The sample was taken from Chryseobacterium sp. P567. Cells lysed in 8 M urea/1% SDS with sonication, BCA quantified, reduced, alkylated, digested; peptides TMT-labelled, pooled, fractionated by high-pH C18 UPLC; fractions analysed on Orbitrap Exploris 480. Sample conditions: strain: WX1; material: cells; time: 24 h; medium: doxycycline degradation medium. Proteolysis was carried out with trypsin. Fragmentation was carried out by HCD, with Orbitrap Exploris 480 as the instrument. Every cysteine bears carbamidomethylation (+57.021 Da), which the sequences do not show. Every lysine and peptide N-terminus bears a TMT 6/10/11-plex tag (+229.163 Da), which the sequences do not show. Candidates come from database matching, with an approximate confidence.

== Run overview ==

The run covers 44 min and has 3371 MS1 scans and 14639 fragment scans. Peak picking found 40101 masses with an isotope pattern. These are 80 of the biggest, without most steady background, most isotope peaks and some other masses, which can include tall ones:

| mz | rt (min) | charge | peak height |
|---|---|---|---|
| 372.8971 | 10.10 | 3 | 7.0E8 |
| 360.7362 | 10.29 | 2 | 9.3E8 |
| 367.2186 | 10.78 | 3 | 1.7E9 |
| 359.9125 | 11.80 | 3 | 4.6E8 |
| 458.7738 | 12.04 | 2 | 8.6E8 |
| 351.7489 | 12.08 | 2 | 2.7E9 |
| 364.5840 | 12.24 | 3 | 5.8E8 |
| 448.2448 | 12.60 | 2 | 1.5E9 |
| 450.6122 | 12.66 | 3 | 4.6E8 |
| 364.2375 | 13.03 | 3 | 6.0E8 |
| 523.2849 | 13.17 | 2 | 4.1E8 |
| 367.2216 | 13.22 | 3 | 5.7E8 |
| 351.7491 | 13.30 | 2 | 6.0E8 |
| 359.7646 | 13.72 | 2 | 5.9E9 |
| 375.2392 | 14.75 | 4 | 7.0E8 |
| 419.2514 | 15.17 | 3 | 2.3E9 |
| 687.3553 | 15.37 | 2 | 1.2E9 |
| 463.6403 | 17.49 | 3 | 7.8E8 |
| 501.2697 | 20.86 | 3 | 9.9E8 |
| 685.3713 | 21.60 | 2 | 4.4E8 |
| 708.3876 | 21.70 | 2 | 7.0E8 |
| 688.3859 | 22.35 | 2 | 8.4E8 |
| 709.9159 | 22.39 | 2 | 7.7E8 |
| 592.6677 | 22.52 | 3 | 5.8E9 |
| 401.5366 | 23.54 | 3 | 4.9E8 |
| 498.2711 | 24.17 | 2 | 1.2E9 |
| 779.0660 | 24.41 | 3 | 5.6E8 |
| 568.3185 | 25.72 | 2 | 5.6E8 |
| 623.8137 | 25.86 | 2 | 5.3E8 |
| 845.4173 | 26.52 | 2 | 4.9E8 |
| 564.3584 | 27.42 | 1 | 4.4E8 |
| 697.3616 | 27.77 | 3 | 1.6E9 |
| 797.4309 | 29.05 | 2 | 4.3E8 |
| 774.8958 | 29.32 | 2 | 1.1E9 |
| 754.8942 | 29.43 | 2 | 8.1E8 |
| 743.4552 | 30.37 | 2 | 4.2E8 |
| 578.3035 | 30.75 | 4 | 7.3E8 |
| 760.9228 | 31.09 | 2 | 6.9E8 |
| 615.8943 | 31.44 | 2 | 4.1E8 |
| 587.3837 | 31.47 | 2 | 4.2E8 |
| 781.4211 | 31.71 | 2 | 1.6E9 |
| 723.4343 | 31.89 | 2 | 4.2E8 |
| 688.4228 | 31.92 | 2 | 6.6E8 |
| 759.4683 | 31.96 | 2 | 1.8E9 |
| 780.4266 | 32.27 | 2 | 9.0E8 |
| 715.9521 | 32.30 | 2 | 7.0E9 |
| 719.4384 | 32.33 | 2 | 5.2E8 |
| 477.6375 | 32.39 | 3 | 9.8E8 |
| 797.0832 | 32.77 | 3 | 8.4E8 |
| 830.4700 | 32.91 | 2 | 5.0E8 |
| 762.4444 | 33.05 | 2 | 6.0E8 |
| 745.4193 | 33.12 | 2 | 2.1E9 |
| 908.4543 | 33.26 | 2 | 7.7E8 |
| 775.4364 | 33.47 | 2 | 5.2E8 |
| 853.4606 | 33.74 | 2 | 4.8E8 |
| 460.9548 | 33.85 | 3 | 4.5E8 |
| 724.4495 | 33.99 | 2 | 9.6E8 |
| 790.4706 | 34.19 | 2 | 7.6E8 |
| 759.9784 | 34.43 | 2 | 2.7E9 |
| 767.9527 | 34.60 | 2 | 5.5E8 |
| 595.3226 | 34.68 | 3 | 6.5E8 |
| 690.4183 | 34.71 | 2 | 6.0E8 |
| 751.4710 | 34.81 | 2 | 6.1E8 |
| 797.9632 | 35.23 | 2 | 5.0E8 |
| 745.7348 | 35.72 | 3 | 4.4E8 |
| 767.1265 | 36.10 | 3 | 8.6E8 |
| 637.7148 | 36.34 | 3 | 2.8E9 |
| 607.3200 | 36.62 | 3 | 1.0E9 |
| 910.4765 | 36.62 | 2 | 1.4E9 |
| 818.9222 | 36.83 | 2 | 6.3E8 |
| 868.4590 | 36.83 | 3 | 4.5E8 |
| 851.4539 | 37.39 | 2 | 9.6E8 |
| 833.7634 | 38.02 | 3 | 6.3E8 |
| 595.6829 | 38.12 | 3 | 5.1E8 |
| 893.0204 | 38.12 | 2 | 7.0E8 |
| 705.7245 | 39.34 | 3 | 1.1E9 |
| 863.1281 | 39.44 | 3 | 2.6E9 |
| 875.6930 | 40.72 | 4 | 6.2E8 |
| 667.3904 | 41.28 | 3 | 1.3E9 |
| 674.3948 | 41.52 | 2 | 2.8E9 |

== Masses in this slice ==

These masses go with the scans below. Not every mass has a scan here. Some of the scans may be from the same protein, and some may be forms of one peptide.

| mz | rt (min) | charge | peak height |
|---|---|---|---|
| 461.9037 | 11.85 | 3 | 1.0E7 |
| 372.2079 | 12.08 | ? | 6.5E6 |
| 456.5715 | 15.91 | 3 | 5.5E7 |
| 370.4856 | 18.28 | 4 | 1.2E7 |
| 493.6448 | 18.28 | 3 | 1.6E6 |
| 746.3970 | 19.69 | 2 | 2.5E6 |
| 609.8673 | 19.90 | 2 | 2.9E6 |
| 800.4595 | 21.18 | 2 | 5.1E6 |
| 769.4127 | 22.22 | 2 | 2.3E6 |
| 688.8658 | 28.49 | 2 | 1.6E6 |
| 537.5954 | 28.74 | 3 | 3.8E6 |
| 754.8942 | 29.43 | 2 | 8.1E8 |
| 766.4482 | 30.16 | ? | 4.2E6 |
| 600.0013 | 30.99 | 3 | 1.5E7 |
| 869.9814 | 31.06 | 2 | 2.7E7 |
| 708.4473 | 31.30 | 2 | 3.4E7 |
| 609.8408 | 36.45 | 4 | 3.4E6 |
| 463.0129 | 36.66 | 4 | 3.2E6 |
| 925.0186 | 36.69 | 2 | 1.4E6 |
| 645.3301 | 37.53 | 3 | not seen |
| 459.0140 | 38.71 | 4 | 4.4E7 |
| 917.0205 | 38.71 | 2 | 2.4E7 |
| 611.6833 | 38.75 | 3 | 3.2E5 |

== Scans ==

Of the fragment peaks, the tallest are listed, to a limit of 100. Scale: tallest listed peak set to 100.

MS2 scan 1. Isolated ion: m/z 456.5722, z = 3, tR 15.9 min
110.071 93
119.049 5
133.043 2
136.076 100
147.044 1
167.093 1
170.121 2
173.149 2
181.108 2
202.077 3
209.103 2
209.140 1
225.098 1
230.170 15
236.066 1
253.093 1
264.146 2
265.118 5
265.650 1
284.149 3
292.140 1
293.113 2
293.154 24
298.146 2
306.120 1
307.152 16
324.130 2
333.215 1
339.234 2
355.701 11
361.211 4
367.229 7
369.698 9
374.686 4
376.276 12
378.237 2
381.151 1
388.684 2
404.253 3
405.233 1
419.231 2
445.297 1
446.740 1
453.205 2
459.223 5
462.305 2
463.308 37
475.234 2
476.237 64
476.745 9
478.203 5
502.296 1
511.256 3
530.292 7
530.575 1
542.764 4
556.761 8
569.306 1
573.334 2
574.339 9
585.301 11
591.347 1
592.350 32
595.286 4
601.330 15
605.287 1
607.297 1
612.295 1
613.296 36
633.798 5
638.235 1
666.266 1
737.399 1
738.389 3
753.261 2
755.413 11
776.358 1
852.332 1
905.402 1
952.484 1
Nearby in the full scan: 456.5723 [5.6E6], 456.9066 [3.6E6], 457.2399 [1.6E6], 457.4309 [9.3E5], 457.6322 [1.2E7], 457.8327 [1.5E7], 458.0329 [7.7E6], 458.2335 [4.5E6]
Assignments: y1 +K 376.276, y2 +S 463.308, y3 +E 592.350, y4 +Y 755.413, y5²⁺ +H 446.740, b1 +M 361.211, b2 +D 476.237, b3 +H 613.296, b3²⁺ 307.152, b4 +Y 776.358, b4²⁺ 388.684, b5 +E 905.402, b5²⁺ 453.205, y2-H2O 445.297, y3-H2O 574.339, y4-H2O 737.399, y4-NH3 738.389, y4-NH3²⁺ 369.698, b3-H2O 595.286, b3-H2O²⁺ 298.146, a1 333.215, a3 585.301, int(DH-CO) 225.098, int(DH) 253.093, int(YE-CO) 265.118, int(YE) 293.113, immonium H 110.071, immonium Y 136.076, cleaved tag 230.170
Peptide matches: {"MDHYESK": "99%"}

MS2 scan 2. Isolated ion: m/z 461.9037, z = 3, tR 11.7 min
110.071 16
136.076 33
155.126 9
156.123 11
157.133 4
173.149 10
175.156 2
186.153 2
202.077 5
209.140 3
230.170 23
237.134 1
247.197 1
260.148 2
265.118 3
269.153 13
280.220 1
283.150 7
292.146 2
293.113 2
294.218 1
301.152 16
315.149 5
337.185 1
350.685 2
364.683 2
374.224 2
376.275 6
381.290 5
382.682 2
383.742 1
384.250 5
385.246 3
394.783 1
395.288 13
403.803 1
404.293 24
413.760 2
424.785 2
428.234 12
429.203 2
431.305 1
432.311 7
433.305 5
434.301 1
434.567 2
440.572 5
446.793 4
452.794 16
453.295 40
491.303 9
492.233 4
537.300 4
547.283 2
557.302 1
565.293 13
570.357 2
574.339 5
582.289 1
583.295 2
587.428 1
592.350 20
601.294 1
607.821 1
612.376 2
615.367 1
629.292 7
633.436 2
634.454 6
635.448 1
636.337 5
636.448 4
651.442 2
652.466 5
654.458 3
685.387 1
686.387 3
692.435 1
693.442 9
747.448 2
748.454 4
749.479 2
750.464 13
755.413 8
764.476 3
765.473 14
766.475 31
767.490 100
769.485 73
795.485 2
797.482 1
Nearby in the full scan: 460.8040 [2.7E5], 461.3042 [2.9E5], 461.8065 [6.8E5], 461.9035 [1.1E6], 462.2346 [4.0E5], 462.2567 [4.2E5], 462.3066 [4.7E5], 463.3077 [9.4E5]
Compared with scan 1, the neutral mass is about 15.99 Da heavier. Shared peaks include that scan's y1, y3 and y4. Moved by the same mass, divided by the ion's charge: that scan's b2 to 492.233, b3 to 629.292, b3²⁺ to 315.149.
Assignments: y1 +K 376.275, y3 +ES 592.350, y4 +Y 755.413, b2 +M(ox)D 492.233, b3 +H 629.292, b3²⁺ 315.149, y3-H2O 574.339, b2-CH4SO 428.234, b3-CH4SO 565.293, a3 601.294, prec-CH4SO³⁺ 440.572, immonium H 110.071, immonium Y 136.076, cleaved tag 230.170
Peptide matches: {"M(ox)DHYESK": "90%"}

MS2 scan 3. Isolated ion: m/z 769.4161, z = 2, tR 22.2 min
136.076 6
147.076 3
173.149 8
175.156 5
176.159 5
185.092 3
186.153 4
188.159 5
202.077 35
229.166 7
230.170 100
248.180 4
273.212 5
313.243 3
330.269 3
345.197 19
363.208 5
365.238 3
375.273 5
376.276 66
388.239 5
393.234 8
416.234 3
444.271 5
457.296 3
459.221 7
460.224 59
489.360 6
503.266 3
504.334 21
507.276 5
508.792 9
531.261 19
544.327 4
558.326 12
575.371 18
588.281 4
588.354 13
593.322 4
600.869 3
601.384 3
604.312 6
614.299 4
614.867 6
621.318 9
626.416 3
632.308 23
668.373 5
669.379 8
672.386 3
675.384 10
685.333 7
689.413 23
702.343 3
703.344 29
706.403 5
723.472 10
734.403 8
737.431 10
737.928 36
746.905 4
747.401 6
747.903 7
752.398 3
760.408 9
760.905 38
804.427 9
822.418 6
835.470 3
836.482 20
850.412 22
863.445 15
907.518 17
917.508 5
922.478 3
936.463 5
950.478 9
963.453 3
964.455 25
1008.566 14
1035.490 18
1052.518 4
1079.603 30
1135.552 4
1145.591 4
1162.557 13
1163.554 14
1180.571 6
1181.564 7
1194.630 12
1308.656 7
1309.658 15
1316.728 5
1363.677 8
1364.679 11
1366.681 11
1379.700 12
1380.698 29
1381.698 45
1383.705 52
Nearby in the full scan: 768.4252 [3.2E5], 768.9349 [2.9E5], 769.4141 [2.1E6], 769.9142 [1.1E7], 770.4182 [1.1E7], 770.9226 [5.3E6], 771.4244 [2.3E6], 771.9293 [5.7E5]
Assignments: y1 +K 376.276, y3 +PD 588.354, y4 +S 675.384, y5 +E 804.427, y6 +L 917.508, y8 +NN 1145.591, b1 +Y 393.234, b2 +N 507.276, b3 +N 621.318, b4 +L 734.403, b5 +E 863.445, b6 +S 950.478, b8 +PD 1162.557, a1 365.238, a3 593.322, a4 706.403, a6 922.478, prec-H2O²⁺ 760.408, prec-NH3²⁺ 760.905, immonium Y 136.076, cleaved tag 230.170, b8 M+1 1163.554
Peptide matches: {"YNNLESPDK": "99%"}

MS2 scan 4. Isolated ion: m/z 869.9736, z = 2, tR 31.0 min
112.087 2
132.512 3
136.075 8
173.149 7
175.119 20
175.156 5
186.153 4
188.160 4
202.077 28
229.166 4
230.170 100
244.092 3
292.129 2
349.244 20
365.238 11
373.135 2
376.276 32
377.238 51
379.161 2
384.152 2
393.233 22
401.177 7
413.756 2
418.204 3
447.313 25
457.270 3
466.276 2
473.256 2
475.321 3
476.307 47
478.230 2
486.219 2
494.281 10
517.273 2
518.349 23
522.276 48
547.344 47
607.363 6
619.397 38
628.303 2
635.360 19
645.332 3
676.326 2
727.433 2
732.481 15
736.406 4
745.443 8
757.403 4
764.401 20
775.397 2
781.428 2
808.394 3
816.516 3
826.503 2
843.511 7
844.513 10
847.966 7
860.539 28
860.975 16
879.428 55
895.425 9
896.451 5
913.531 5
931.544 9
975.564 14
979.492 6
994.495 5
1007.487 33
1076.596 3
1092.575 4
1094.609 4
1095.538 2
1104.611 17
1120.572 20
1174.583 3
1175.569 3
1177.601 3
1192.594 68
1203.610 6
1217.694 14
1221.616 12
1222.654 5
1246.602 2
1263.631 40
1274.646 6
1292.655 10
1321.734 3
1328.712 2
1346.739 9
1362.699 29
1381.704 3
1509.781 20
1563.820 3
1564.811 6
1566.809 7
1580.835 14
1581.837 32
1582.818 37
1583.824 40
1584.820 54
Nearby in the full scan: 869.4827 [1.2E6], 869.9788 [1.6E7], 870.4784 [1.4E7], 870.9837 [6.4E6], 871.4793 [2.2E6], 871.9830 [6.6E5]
Assignments: y1 +R 175.119, y3 +NE 418.204, y4 +V 517.273, y5 +Q 645.332, y6 +Y 808.394, y7 +S 895.425, y8 +V 994.495, y9 +T 1095.538, y10 +P 1192.594, y11 +A 1263.631, y12 +V 1362.699, b1 +F 377.238, b2 +V 476.307, b3 +A 547.344, b5 +PT 745.443, b6 +V 844.513, b7 +S 931.544, b8 +Y 1094.609, b10 +QV 1321.734, b12 +NE 1564.811, y3-NH3 401.177, y5-NH3 628.303, y10-H2O 1174.583, y10-NH3 1175.569, y11-NH3 1246.602, b5-H2O 727.433, b6-H2O 826.503, b7-H2O 913.531, b8-H2O 1076.596, a1 349.244, a6 816.516, int(SYQ) 379.161, int(VSYQ) 478.230, int(PTVSYQ) 676.326, immonium R-NH3 112.087, immonium Y 136.075, cleaved tag 230.170
Peptide matches: {"FVAPTVSYQVNER": "99%"}

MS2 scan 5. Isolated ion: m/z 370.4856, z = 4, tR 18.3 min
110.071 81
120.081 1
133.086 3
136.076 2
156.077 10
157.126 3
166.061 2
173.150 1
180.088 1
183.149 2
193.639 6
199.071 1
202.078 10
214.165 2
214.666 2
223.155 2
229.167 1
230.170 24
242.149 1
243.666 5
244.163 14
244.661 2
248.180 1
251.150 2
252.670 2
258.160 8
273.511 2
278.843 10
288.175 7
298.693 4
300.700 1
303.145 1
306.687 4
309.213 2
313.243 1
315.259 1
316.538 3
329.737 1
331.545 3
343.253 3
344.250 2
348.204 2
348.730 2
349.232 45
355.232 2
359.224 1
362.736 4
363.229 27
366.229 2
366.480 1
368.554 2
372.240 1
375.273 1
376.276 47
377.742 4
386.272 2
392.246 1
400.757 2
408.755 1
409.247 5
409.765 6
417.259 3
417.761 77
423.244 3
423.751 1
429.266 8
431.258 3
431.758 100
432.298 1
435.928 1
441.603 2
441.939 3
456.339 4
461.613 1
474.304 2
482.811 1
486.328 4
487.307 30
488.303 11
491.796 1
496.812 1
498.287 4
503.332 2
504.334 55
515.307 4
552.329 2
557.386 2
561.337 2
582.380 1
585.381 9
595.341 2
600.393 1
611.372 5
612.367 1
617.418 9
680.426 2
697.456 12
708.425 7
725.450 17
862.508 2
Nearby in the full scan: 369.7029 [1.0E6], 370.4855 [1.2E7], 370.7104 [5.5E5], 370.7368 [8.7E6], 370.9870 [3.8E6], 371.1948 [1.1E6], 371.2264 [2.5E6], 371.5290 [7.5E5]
Assignments: y1 +K 376.276, y2 +Q 504.334, y2²⁺ 252.670, y3 +I 617.418, y3²⁺ 309.213, y4²⁺ +H 377.742, y6²⁺ +PI 482.811, b1 +R 386.272, b1²⁺ 193.639, b2²⁺ +E 258.160, b3 +P 612.367, b3²⁺ 306.687, b4 +I 725.450, b4²⁺ 363.229, b5 +H 862.508, b5²⁺ 431.758, b5³⁺ 288.175, b6²⁺ +I 488.303, b7²⁺ +Q 552.329, b7³⁺ 368.554, y2-H2O 486.328, y2-NH3 487.307, y3-NH3 600.393, y3-NH3²⁺ 300.700, b2-NH3 498.287, b3-NH3 595.341, b4-NH3 708.425, b5-NH3²⁺ 423.244, a4 697.456, prec-NH3⁴⁺ 366.229, int(IH-CO) 223.155, int(IQ) 242.149, int(IH) 251.150, int(PIH) 348.204, immonium H 110.071, cleaved tag 230.170, prec-NH3⁴⁺ M+1 366.480
Peptide matches: {"REPIHIQK": "99%"}

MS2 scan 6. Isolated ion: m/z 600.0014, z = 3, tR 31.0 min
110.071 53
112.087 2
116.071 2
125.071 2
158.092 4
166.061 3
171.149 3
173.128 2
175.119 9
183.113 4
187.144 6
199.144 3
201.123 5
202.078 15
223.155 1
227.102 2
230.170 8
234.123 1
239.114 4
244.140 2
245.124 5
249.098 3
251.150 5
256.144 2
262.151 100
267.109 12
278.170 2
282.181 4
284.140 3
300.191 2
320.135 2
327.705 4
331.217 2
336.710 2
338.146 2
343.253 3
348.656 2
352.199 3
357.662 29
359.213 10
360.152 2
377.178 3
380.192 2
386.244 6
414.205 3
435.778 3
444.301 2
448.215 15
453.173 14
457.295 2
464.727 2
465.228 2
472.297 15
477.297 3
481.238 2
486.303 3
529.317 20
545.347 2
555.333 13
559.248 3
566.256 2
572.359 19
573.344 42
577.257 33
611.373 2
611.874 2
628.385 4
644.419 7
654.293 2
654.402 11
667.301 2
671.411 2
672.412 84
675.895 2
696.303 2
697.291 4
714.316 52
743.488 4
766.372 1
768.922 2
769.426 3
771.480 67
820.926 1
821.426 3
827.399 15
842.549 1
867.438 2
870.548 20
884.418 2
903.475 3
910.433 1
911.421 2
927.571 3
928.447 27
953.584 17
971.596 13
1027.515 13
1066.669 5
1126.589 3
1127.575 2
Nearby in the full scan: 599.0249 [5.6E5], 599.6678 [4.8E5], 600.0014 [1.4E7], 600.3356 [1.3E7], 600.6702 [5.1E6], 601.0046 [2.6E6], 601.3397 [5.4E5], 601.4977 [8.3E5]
Assignments: y1 +R 175.119, y2 +S 262.151, y3 +D 377.178, y4 +A 448.215, y5 +E 577.257, y6 +H 714.316, y6²⁺ 357.662, y7 +I 827.399, y7²⁺ 414.205, y8 +T 928.447, y8²⁺ 464.727, y9 +V 1027.515, y10 +V 1126.589, b1 +E 359.213, b2 +I 472.297, b3 +T 573.344, b4 +V 672.412, b5 +V 771.480, b6 +V 870.548, b7 +T 971.596, b9²⁺ +IH 611.373, b10²⁺ +E 675.895, b12²⁺ +AD 768.922, y1-NH3 158.092, y2-H2O 244.140, y2-NH3 245.124, y3-NH3 360.152, y5-H2O 559.248, y6-H2O 696.303, y6-NH3 697.291, y6-H2O²⁺ 348.656, y8-H2O 910.433, y8-NH3 911.421, b3-H2O 555.333, b4-H2O 654.402, b7-H2O 953.584, b8-H2O 1066.669, a1 331.217, a2 444.301, a3 545.347, a4 644.419, a5 743.488, a6 842.549, int(VV-CO) 171.149, int(TV-CO) 173.128, int(TV-H2O) 183.113, int(VV) 199.144, int(TV) 201.123, int(IH-CO) 223.155, int(HE-CO) 239.114, int(HE-H2O) 249.098, int(IH) 251.150, int(HE) 267.109, int(TVV-H2O) 282.181, int(TVV) 300.191, int(HEA-H2O) 320.135, int(HEA) 338.146, int(TIH) 352.199, int(IHE) 380.192, int(HEAD) 453.173, int(TIHE) 481.238, immonium H 110.071, immonium R-NH3 112.087, cleaved tag 230.170, y8²⁺ M+1 465.228, b9²⁺ M+1 611.874
Peptide matches: {"EITVVVTIHEADSR": "99%"}

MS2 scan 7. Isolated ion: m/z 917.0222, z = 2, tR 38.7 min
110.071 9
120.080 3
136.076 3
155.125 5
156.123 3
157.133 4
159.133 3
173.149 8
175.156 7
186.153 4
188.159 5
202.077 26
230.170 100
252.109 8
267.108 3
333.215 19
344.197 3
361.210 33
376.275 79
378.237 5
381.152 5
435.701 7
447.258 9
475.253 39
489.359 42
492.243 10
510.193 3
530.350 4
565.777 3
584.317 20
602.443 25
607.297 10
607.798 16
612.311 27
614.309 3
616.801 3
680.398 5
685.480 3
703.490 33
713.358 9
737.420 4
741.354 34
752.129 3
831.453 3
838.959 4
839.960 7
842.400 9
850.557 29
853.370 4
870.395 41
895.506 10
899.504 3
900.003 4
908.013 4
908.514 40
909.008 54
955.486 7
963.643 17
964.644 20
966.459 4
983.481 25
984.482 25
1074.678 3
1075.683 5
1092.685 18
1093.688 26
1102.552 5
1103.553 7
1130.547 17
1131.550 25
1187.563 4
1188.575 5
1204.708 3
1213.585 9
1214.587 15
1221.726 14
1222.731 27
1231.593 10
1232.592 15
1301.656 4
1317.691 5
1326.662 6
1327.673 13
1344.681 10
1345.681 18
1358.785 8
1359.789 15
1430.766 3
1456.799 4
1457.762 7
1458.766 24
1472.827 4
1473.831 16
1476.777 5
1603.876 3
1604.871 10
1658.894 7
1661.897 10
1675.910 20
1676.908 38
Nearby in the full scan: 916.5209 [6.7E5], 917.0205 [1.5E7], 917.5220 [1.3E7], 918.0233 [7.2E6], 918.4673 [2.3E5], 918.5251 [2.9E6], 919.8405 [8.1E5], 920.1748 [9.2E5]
Assignments: y1 +K 376.275, y2 +L 489.359, y3 +L 602.443, y4 +T 703.490, y5 +F 850.557, y6 +L 963.643, y7 +E 1092.685, y8 +E 1221.726, y9 +H 1358.785, y10 +N 1472.827, b1 +M 361.210, b2 +N 475.253, b3 +H 612.311, b4 +E 741.354, b5 +E 870.395, b5²⁺ 435.701, b6 +L 983.481, b6²⁺ 492.243, b7 +F 1130.547, b7²⁺ 565.777, b8 +T 1231.593, b9 +L 1344.681, b10 +L 1457.762, y4-H2O 685.480, y7-H2O 1074.678, y8-NH3 1204.708, b5-NH3 853.370, b6-NH3 966.459, b8-H2O 1213.585, b8-H2O²⁺ 607.297, b9-H2O 1326.662, a1 333.215, a2 447.258, a3 584.317, a4 713.358, a5 842.400, a6 955.486, a7 1102.552, prec-H2O²⁺ 908.013, prec-NH3²⁺ 908.514, int(NH) 252.109, int(HE) 267.108, int(NHE) 381.152, int(NHEE) 510.193, immonium H 110.071, immonium F 120.080, cleaved tag 230.170, prec-NH3²⁺ M+1 909.008, y6 M+1 964.644, b6 M+1 984.482, b8 M+1 1232.592
Peptide matches: {"MNHEELFTLLK": "99%"}

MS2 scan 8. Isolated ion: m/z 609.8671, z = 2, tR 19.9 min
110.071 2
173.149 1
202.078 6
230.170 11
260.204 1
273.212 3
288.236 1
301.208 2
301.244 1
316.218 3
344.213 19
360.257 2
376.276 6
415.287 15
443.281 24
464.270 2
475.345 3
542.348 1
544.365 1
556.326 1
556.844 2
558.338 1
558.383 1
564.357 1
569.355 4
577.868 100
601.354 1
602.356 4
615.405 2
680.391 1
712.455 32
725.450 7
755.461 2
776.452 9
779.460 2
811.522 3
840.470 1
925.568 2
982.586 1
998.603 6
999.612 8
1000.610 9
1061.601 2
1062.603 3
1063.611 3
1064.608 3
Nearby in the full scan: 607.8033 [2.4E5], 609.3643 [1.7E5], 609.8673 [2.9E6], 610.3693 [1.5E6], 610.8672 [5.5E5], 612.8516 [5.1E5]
Assignments: y1 +K 376.276, y2 +V 475.345, y5 +PGM(ox) 776.452, b1 +N 344.213, b2 +V 443.281, y3-CH4SO 558.383, y4-CH4SO 615.405, y5-CH4SO 712.455, y6-CH4SO 811.522, b5-CH4SO 680.391, b6-CH4SO 779.460, a1 316.218, a2 415.287, prec-CH4SO²⁺ 577.868, prec-NH3²⁺ 601.354, cleaved tag 230.170
Peptide matches: {"NVPGM(ox)VK": "95%"}

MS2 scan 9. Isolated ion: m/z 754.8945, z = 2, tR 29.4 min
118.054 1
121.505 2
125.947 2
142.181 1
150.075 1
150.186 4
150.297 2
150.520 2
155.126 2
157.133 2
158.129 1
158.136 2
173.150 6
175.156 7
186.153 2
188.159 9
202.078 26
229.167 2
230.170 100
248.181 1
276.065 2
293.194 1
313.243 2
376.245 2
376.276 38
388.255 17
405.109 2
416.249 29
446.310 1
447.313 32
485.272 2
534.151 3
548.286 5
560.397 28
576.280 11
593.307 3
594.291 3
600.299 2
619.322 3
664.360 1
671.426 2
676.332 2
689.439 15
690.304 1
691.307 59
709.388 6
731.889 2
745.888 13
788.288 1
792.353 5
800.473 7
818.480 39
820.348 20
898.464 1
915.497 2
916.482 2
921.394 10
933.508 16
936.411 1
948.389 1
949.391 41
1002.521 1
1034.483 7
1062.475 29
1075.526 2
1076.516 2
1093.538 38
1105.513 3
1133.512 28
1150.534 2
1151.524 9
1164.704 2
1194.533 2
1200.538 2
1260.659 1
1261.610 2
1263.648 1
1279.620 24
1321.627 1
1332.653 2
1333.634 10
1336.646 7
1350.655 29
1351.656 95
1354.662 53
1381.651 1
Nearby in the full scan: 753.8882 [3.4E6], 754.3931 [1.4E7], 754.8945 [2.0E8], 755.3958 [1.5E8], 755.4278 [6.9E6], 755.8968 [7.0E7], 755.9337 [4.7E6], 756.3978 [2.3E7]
Assignments: y1 +K 376.276, y2 +A 447.313, y3 +L 560.397, y4 +E 689.439, y5 +E 818.480, y6 +D 933.508, y7 +C 1093.538, b1 +W 416.249, b2 +C 576.280, b3 +D 691.307, b4 +E 820.348, b5 +E 949.391, b6 +L 1062.475, b7 +A 1133.512, y4-H2O 671.426, y5-H2O 800.473, y6-H2O 915.497, y6-NH3 916.482, y7-H2O 1075.526, y7-NH3 1076.516, a1 388.255, a2 548.286, a4 792.353, a5 921.394, a6 1034.483, a7 1105.513, prec-H2O²⁺ 745.888, int(CD) 276.065, int(CDE) 405.109, int(CDEE) 534.151, cleaved tag 230.170
Peptide matches: {"WCDEELAK": "99%"}

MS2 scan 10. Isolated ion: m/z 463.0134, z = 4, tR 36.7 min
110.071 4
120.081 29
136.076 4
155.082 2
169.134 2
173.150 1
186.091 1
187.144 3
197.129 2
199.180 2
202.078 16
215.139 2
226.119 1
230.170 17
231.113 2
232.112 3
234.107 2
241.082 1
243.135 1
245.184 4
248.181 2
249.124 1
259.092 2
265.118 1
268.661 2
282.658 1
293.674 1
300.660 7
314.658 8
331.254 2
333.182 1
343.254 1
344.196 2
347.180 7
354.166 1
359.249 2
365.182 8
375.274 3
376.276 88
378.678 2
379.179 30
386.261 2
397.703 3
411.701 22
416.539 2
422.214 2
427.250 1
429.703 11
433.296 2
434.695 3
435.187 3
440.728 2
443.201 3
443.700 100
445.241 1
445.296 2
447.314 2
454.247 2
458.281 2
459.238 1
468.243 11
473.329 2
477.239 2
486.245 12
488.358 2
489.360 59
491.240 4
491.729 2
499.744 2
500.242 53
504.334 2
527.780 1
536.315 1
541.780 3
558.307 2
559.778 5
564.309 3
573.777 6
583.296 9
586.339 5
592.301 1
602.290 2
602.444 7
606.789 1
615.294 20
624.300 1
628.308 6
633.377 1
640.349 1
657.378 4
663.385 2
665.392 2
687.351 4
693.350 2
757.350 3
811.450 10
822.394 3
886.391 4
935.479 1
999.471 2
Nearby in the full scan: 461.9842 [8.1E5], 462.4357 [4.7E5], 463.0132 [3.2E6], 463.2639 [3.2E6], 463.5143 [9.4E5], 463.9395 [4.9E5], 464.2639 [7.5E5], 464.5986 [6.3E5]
Compared with scan 7, the neutral mass is about 15.99 Da heavier. Recurring here: scan 7's y1, y2 and y3. Moved by the same mass, divided by the ion's charge: scan 7's b3 to 628.308, b4 to 757.350, b5 to 886.391, b5²⁺ to 443.700, b6 to 999.471.
Assignments: y1 +K 376.276, y2 +L 489.360, y2²⁺ 245.184, y3 +L 602.444, b3 +M(ox)NH 628.308, b3²⁺ 314.658, b4 +E 757.350, b4²⁺ 379.179, b5 +E 886.391, b5²⁺ 443.700, b6 +L 999.471, b6²⁺ 500.242, b7²⁺ +F 573.777, b8²⁺ +T 624.300, y1-NH3 359.249, b2-CH4SO 427.250, b3-CH4SO 564.309, b4-CH4SO 693.350, b5-CH4SO 822.394, b5-H2O²⁺ 434.695, b5-NH3²⁺ 435.187, b6-CH4SO 935.479, b6-NH3²⁺ 491.729, b8-H2O²⁺ 615.294, int(TL-CO) 187.144, int(TL-H2O) 197.129, int(TL) 215.139, int(FT-H2O) 231.113, int(EE-H2O) 241.082, int(EL) 243.135, int(FT) 249.124, int(EE) 259.092, immonium H 110.071, immonium F 120.081, cleaved tag 230.170
Peptide matches: {"M(ox)NHEELFTLLK": "99%"}

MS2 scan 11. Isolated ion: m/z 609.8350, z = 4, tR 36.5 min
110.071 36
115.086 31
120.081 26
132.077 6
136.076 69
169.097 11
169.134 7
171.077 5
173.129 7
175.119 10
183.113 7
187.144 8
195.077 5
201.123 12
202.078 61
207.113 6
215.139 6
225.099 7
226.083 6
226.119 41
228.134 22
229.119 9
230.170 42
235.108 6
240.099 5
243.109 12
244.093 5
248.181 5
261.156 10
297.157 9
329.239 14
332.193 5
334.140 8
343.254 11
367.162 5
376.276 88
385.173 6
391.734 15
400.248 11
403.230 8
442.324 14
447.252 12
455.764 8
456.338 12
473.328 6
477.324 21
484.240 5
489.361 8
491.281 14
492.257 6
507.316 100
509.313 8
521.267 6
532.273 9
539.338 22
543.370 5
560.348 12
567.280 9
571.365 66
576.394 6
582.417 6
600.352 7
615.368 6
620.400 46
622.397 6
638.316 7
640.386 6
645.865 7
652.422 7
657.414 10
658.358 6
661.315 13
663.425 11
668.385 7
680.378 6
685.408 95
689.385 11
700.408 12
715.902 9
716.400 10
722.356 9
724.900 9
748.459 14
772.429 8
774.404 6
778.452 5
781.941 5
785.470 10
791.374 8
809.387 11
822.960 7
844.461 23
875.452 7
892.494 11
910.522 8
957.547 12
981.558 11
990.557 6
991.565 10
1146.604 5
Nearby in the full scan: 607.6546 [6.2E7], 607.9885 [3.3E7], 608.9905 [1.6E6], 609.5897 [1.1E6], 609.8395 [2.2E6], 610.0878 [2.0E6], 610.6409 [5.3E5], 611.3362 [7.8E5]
Assignments: y1 +K 376.276, y2 +M 507.316, y3 +I 620.400, y4 +Q 748.459, b1 +V 329.239, b2 +L 442.324, b3 +E 571.365, b4 +N 685.408, b6 +PQ 910.522, b7 +A 981.558, b4-NH3 668.385, a3 543.370, a4 657.414, int(PQA) 297.157, immonium Y 136.076, cleaved tag 230.170
Peptide matches: {"VLENPQAYTSIN(deam)QQIMK": "70%", "VLENPQAYTSINQ(deam)QIMK": "15%"}

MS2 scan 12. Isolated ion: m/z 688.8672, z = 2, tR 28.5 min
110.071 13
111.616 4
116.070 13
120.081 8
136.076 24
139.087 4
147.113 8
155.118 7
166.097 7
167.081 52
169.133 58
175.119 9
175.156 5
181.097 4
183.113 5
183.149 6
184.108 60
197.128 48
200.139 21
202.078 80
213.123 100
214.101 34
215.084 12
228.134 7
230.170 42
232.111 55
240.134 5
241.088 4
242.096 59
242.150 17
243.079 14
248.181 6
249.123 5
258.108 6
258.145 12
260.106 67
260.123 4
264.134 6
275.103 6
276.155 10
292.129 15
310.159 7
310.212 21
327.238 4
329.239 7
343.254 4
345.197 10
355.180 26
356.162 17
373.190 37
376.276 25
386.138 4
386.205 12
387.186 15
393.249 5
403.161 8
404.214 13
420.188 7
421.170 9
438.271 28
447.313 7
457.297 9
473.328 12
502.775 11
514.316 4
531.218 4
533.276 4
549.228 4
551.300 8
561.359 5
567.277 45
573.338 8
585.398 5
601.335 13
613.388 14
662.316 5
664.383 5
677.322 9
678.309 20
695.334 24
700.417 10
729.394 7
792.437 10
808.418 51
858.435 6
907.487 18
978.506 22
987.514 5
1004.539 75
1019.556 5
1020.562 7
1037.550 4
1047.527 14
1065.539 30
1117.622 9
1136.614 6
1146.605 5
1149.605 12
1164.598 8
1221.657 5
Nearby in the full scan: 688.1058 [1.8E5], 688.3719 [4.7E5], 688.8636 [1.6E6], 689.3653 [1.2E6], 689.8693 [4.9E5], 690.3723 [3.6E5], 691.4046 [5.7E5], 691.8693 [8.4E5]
Assignments: y1 +P 116.070, y2 +P 213.123, b1 +V 329.239, b2 +Q 457.297, b3 +G 514.316, b4 +V 613.388, b5 +S 700.417, b7 +YD 978.506, b8 +S 1065.539, b9 +V 1164.598, b8-H2O 1047.527, b9-H2O 1146.605, a8 1037.550, a9 1136.614, immonium Y 136.076, cleaved tag 230.170
Peptide matches: {"VQGVSYDSVPP": "99%"}

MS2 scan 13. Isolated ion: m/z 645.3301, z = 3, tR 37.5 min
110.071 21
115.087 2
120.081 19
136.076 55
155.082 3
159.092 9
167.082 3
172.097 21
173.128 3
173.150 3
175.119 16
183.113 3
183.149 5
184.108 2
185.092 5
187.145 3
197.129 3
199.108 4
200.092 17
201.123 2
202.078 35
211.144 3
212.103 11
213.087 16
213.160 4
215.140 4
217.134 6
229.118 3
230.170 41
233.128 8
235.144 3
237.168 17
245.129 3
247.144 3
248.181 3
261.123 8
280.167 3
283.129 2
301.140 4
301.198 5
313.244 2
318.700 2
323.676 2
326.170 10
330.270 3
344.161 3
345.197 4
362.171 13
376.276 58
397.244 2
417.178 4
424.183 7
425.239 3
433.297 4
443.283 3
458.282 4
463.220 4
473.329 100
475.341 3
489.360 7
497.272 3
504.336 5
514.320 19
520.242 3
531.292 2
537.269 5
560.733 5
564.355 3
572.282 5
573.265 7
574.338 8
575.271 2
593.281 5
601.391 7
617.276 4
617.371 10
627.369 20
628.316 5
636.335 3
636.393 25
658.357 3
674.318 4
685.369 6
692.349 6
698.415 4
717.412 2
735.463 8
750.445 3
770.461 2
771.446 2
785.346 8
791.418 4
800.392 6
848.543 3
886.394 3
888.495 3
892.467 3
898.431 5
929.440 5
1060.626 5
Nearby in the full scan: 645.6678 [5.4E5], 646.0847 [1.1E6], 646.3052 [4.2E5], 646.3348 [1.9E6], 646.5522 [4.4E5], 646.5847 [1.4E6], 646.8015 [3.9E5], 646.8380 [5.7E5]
Assignments: y1 +R 175.119, y4 +YAY 572.282, y5 +I 685.369, y6 +D 800.392, y7 +E 929.440, b3 +EM(ox)S 593.281, b4 +V 692.349, b5 +V 791.418, b6 +T 892.467, b3-H2O 575.271, immonium Y 136.076, cleaved tag 230.170
Peptide matches: {"EM(ox)SVVTIEDIYAYR": "90%"}

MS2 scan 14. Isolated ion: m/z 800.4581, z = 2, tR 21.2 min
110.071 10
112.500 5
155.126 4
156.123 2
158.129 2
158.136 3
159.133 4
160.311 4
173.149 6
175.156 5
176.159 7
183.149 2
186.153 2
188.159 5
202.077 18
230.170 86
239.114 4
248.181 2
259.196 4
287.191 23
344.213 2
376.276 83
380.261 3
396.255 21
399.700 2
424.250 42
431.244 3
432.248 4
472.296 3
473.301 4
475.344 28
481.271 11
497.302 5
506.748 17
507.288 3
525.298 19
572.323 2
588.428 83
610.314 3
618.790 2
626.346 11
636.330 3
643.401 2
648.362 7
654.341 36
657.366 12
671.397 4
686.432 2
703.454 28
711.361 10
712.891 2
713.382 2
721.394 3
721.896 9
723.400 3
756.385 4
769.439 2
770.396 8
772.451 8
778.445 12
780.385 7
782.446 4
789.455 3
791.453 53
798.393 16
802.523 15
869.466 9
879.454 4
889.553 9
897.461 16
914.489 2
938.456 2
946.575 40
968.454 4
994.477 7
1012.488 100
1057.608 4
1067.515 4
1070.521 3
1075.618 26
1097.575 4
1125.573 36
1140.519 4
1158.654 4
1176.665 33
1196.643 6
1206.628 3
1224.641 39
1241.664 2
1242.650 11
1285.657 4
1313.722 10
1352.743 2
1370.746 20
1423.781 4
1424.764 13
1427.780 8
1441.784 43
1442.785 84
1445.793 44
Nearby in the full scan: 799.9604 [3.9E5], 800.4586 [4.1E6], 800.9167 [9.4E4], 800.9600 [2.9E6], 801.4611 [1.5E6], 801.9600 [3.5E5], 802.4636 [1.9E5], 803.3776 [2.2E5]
Assignments: y1 +K 376.276, y2 +V 475.344, y3 +L 588.428, y4 +D 703.454, y5 +V 802.523, y6 +S 889.553, y7 +G 946.575, y8 +E 1075.618, y9 +T 1176.665, y10 +H 1313.722, y10²⁺ 657.366, b1 +G 287.191, b2 +H 424.250, b3 +T 525.298, b4 +E 654.341, b5 +G 711.361, b6 +S 798.393, b6²⁺ 399.700, b7 +V 897.461, b8 +D 1012.488, b8²⁺ 506.748, b9 +L 1125.573, b10 +V 1224.641, y4-NH3 686.432, y8-H2O 1057.608, y9-H2O 1158.654, y10-H2O²⁺ 648.362, b3-H2O 507.288, b4-H2O 636.330, b6-H2O 780.385, b7-H2O 879.454, b8-H2O 994.477, b10-H2O 1206.628, a1 259.196, a2 396.255, a3 497.302, a4 626.346, a6 770.396, a7 869.466, a9 1097.575, a10 1196.643, prec-H2O²⁺ 791.453, int(HT) 239.114, immonium H 110.071, cleaved tag 230.170
Peptide matches: {"GHTEGSVDLVK": "99%"}

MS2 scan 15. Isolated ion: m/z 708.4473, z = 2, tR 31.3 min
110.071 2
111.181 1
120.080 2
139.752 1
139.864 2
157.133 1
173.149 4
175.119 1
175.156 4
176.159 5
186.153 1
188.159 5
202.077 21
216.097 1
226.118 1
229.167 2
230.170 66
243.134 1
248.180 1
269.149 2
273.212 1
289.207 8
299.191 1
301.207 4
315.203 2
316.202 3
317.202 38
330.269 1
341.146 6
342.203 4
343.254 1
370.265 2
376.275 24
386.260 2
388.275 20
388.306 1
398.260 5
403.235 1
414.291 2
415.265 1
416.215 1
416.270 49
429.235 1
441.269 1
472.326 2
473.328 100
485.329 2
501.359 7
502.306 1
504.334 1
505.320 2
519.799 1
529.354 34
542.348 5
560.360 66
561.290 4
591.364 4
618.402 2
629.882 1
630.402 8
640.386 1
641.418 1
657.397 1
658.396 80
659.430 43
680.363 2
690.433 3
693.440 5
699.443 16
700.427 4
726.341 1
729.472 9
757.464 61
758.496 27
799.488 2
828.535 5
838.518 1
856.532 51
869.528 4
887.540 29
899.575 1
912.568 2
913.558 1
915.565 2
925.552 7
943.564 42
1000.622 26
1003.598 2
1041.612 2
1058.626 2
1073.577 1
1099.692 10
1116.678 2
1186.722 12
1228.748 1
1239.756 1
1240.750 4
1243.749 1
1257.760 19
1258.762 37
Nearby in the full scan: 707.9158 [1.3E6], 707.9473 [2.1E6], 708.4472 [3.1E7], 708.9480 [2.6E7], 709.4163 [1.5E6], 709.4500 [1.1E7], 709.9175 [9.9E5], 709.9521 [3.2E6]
Assignments: y1 +K 376.275, y2 +P 473.328, y3 +S 560.360, y4 +V 659.430, y5 +V 758.496, y6 +E 887.540, y7 +I 1000.622, y8 +V 1099.692, b1 +S 317.202, b2 +V 416.270, b3 +I 529.354, b4 +E 658.396, b5 +V 757.464, b6 +V 856.532, b7 +S 943.564, y3-H2O 542.348, y4-H2O 641.418, y6-H2O 869.528, b2-H2O 398.260, b4-H2O 640.386, b6-H2O 838.518, b7-H2O 925.552, a1 289.207, a2 388.275, a3 501.359, a4 630.402, a5 729.472, a6 828.535, a7 915.565, prec-H2O²⁺ 699.443, int(IE) 243.134, int(VIE) 342.203, int(VIEV) 441.269, cleaved tag 230.170
Peptide matches: {"SVIEVVSPK": "99%"}

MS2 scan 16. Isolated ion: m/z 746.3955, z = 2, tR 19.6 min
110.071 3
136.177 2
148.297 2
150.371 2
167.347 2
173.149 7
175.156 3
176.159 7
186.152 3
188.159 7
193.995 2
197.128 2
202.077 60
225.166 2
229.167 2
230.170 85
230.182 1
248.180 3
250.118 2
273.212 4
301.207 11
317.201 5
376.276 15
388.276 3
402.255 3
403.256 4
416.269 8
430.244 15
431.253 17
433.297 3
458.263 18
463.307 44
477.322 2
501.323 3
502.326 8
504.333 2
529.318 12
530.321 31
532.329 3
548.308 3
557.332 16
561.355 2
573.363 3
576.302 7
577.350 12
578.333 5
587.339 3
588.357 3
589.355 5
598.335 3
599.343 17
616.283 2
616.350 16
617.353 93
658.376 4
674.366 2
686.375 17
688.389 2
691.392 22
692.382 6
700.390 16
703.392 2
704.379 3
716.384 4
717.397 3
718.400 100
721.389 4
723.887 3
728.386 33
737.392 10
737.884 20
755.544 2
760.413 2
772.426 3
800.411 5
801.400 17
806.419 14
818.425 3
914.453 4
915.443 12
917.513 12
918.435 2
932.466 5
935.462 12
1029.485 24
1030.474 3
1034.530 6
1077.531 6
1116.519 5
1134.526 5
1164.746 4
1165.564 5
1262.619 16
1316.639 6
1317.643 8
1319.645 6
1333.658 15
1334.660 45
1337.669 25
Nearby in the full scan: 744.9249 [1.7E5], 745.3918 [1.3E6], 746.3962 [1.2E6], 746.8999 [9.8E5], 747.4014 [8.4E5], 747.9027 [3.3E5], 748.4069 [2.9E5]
Assignments: y1 +K 376.276, y2 +S 463.307, y3 +N 577.350, y4 +N 691.392, y5 +D 806.419, y6 +E 935.462, y7 +V 1034.530, y8 +M 1165.564, b2 +PM 458.263, b3 +V 557.332, b4 +E 686.375, b5 +D 801.400, b6 +N 915.443, b7 +N 1029.485, b8 +S 1116.519, y4-NH3 674.366, y6-NH3 918.435, a4 658.376, prec-H2O²⁺ 737.392, prec-NH3²⁺ 737.884, cleaved tag 230.170
Peptide matches: {"PMVEDNNSK": "99%"}

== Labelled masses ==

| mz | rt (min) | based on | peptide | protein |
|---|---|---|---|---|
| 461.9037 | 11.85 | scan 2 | M(ox)DHYESK | TonB-dependent siderophore receptor (A0A411DMP3) |
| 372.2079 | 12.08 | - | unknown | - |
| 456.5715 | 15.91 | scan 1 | MDHYESK | TonB-dependent siderophore receptor (A0A411DMP3) |
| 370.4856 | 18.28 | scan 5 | REPIHIQK | TonB-dependent siderophore receptor (A0A411DMP3) |
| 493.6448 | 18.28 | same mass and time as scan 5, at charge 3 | REPIHIQK | TonB-dependent siderophore receptor (A0A411DMP3) |
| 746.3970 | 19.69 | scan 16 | PMVEDNNSK | ribB |
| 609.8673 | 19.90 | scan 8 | NVPGM(ox)VK | TonB-dependent siderophore receptor (A0A411DMP3) |
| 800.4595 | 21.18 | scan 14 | GHTEGSVDLVK | ribB |
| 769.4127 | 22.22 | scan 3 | YNNLESPDK | TerD family protein (A0A411DPR9) |
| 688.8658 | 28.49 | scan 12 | VQGVSYDSVPP | Electron transfer flavoprotein subunit beta (A0A411DIA4) |
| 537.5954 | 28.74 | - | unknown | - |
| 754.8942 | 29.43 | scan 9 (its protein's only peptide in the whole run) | WCDEELAK | Uncharacterized protein (A0A0N0IXZ2) (rests on one peptide) |
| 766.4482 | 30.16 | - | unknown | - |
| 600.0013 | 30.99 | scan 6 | EITVVVTIHEADSR | TerD family protein (A0A411DPR9) |
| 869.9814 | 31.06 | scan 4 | FVAPTVSYQVNER | TonB-dependent siderophore receptor (A0A411DMP3) |
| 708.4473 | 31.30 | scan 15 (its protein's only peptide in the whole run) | SVIEVVSPK | nadK (rests on one peptide) |
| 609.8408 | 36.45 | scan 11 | VLENPQAYTSIN(deam)QQIMK (uncertain) | TonB-dependent siderophore receptor (A0A411DMP3) |
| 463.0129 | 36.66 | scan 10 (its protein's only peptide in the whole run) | M(ox)NHEELFTLLK | Acyl carrier protein (A0A1Z3W2D6) (rests on one peptide) |
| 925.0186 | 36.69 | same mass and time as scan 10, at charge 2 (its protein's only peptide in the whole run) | M(ox)NHEELFTLLK | Acyl carrier protein (A0A1Z3W2D6) (rests on one peptide) |
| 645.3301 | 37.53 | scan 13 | EM(ox)SVVTIEDIYAYR | ribB |
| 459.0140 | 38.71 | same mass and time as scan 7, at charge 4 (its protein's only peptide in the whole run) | MNHEELFTLLK | Acyl carrier protein (A0A1Z3W2D6) (rests on one peptide) |
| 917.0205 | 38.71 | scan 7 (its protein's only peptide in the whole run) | MNHEELFTLLK | Acyl carrier protein (A0A1Z3W2D6) (rests on one peptide) |
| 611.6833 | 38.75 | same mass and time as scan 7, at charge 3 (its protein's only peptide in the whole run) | MNHEELFTLLK | Acyl carrier protein (A0A1Z3W2D6) (rests on one peptide) |

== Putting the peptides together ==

- Scans 1, 2, 4, 5, 8 and 11: 5 peptides of TonB-dependent siderophore receptor (EU348_10515, A0A411DMP3, Chryseobacterium indologenes). These scans cover residues 85-92, 137-153, 166-172, 306-318 and 552-558 of its 822 residues.
- Scans 3 and 6: 2 peptides of TerD family protein (EU348_14690, A0A411DPR9, Chryseobacterium indologenes). These scans cover residues 59-67 and 100-113 of its 185 residues.
- Scans 13, 14 and 16: 3 peptides of 3,4-dihydroxy-2-butanone 4-phosphate synthase (ribB, A0A411DHN8, Chryseobacterium indologenes). These scans cover residues 82-90, 152-162 and 196-209 of its 215 residues.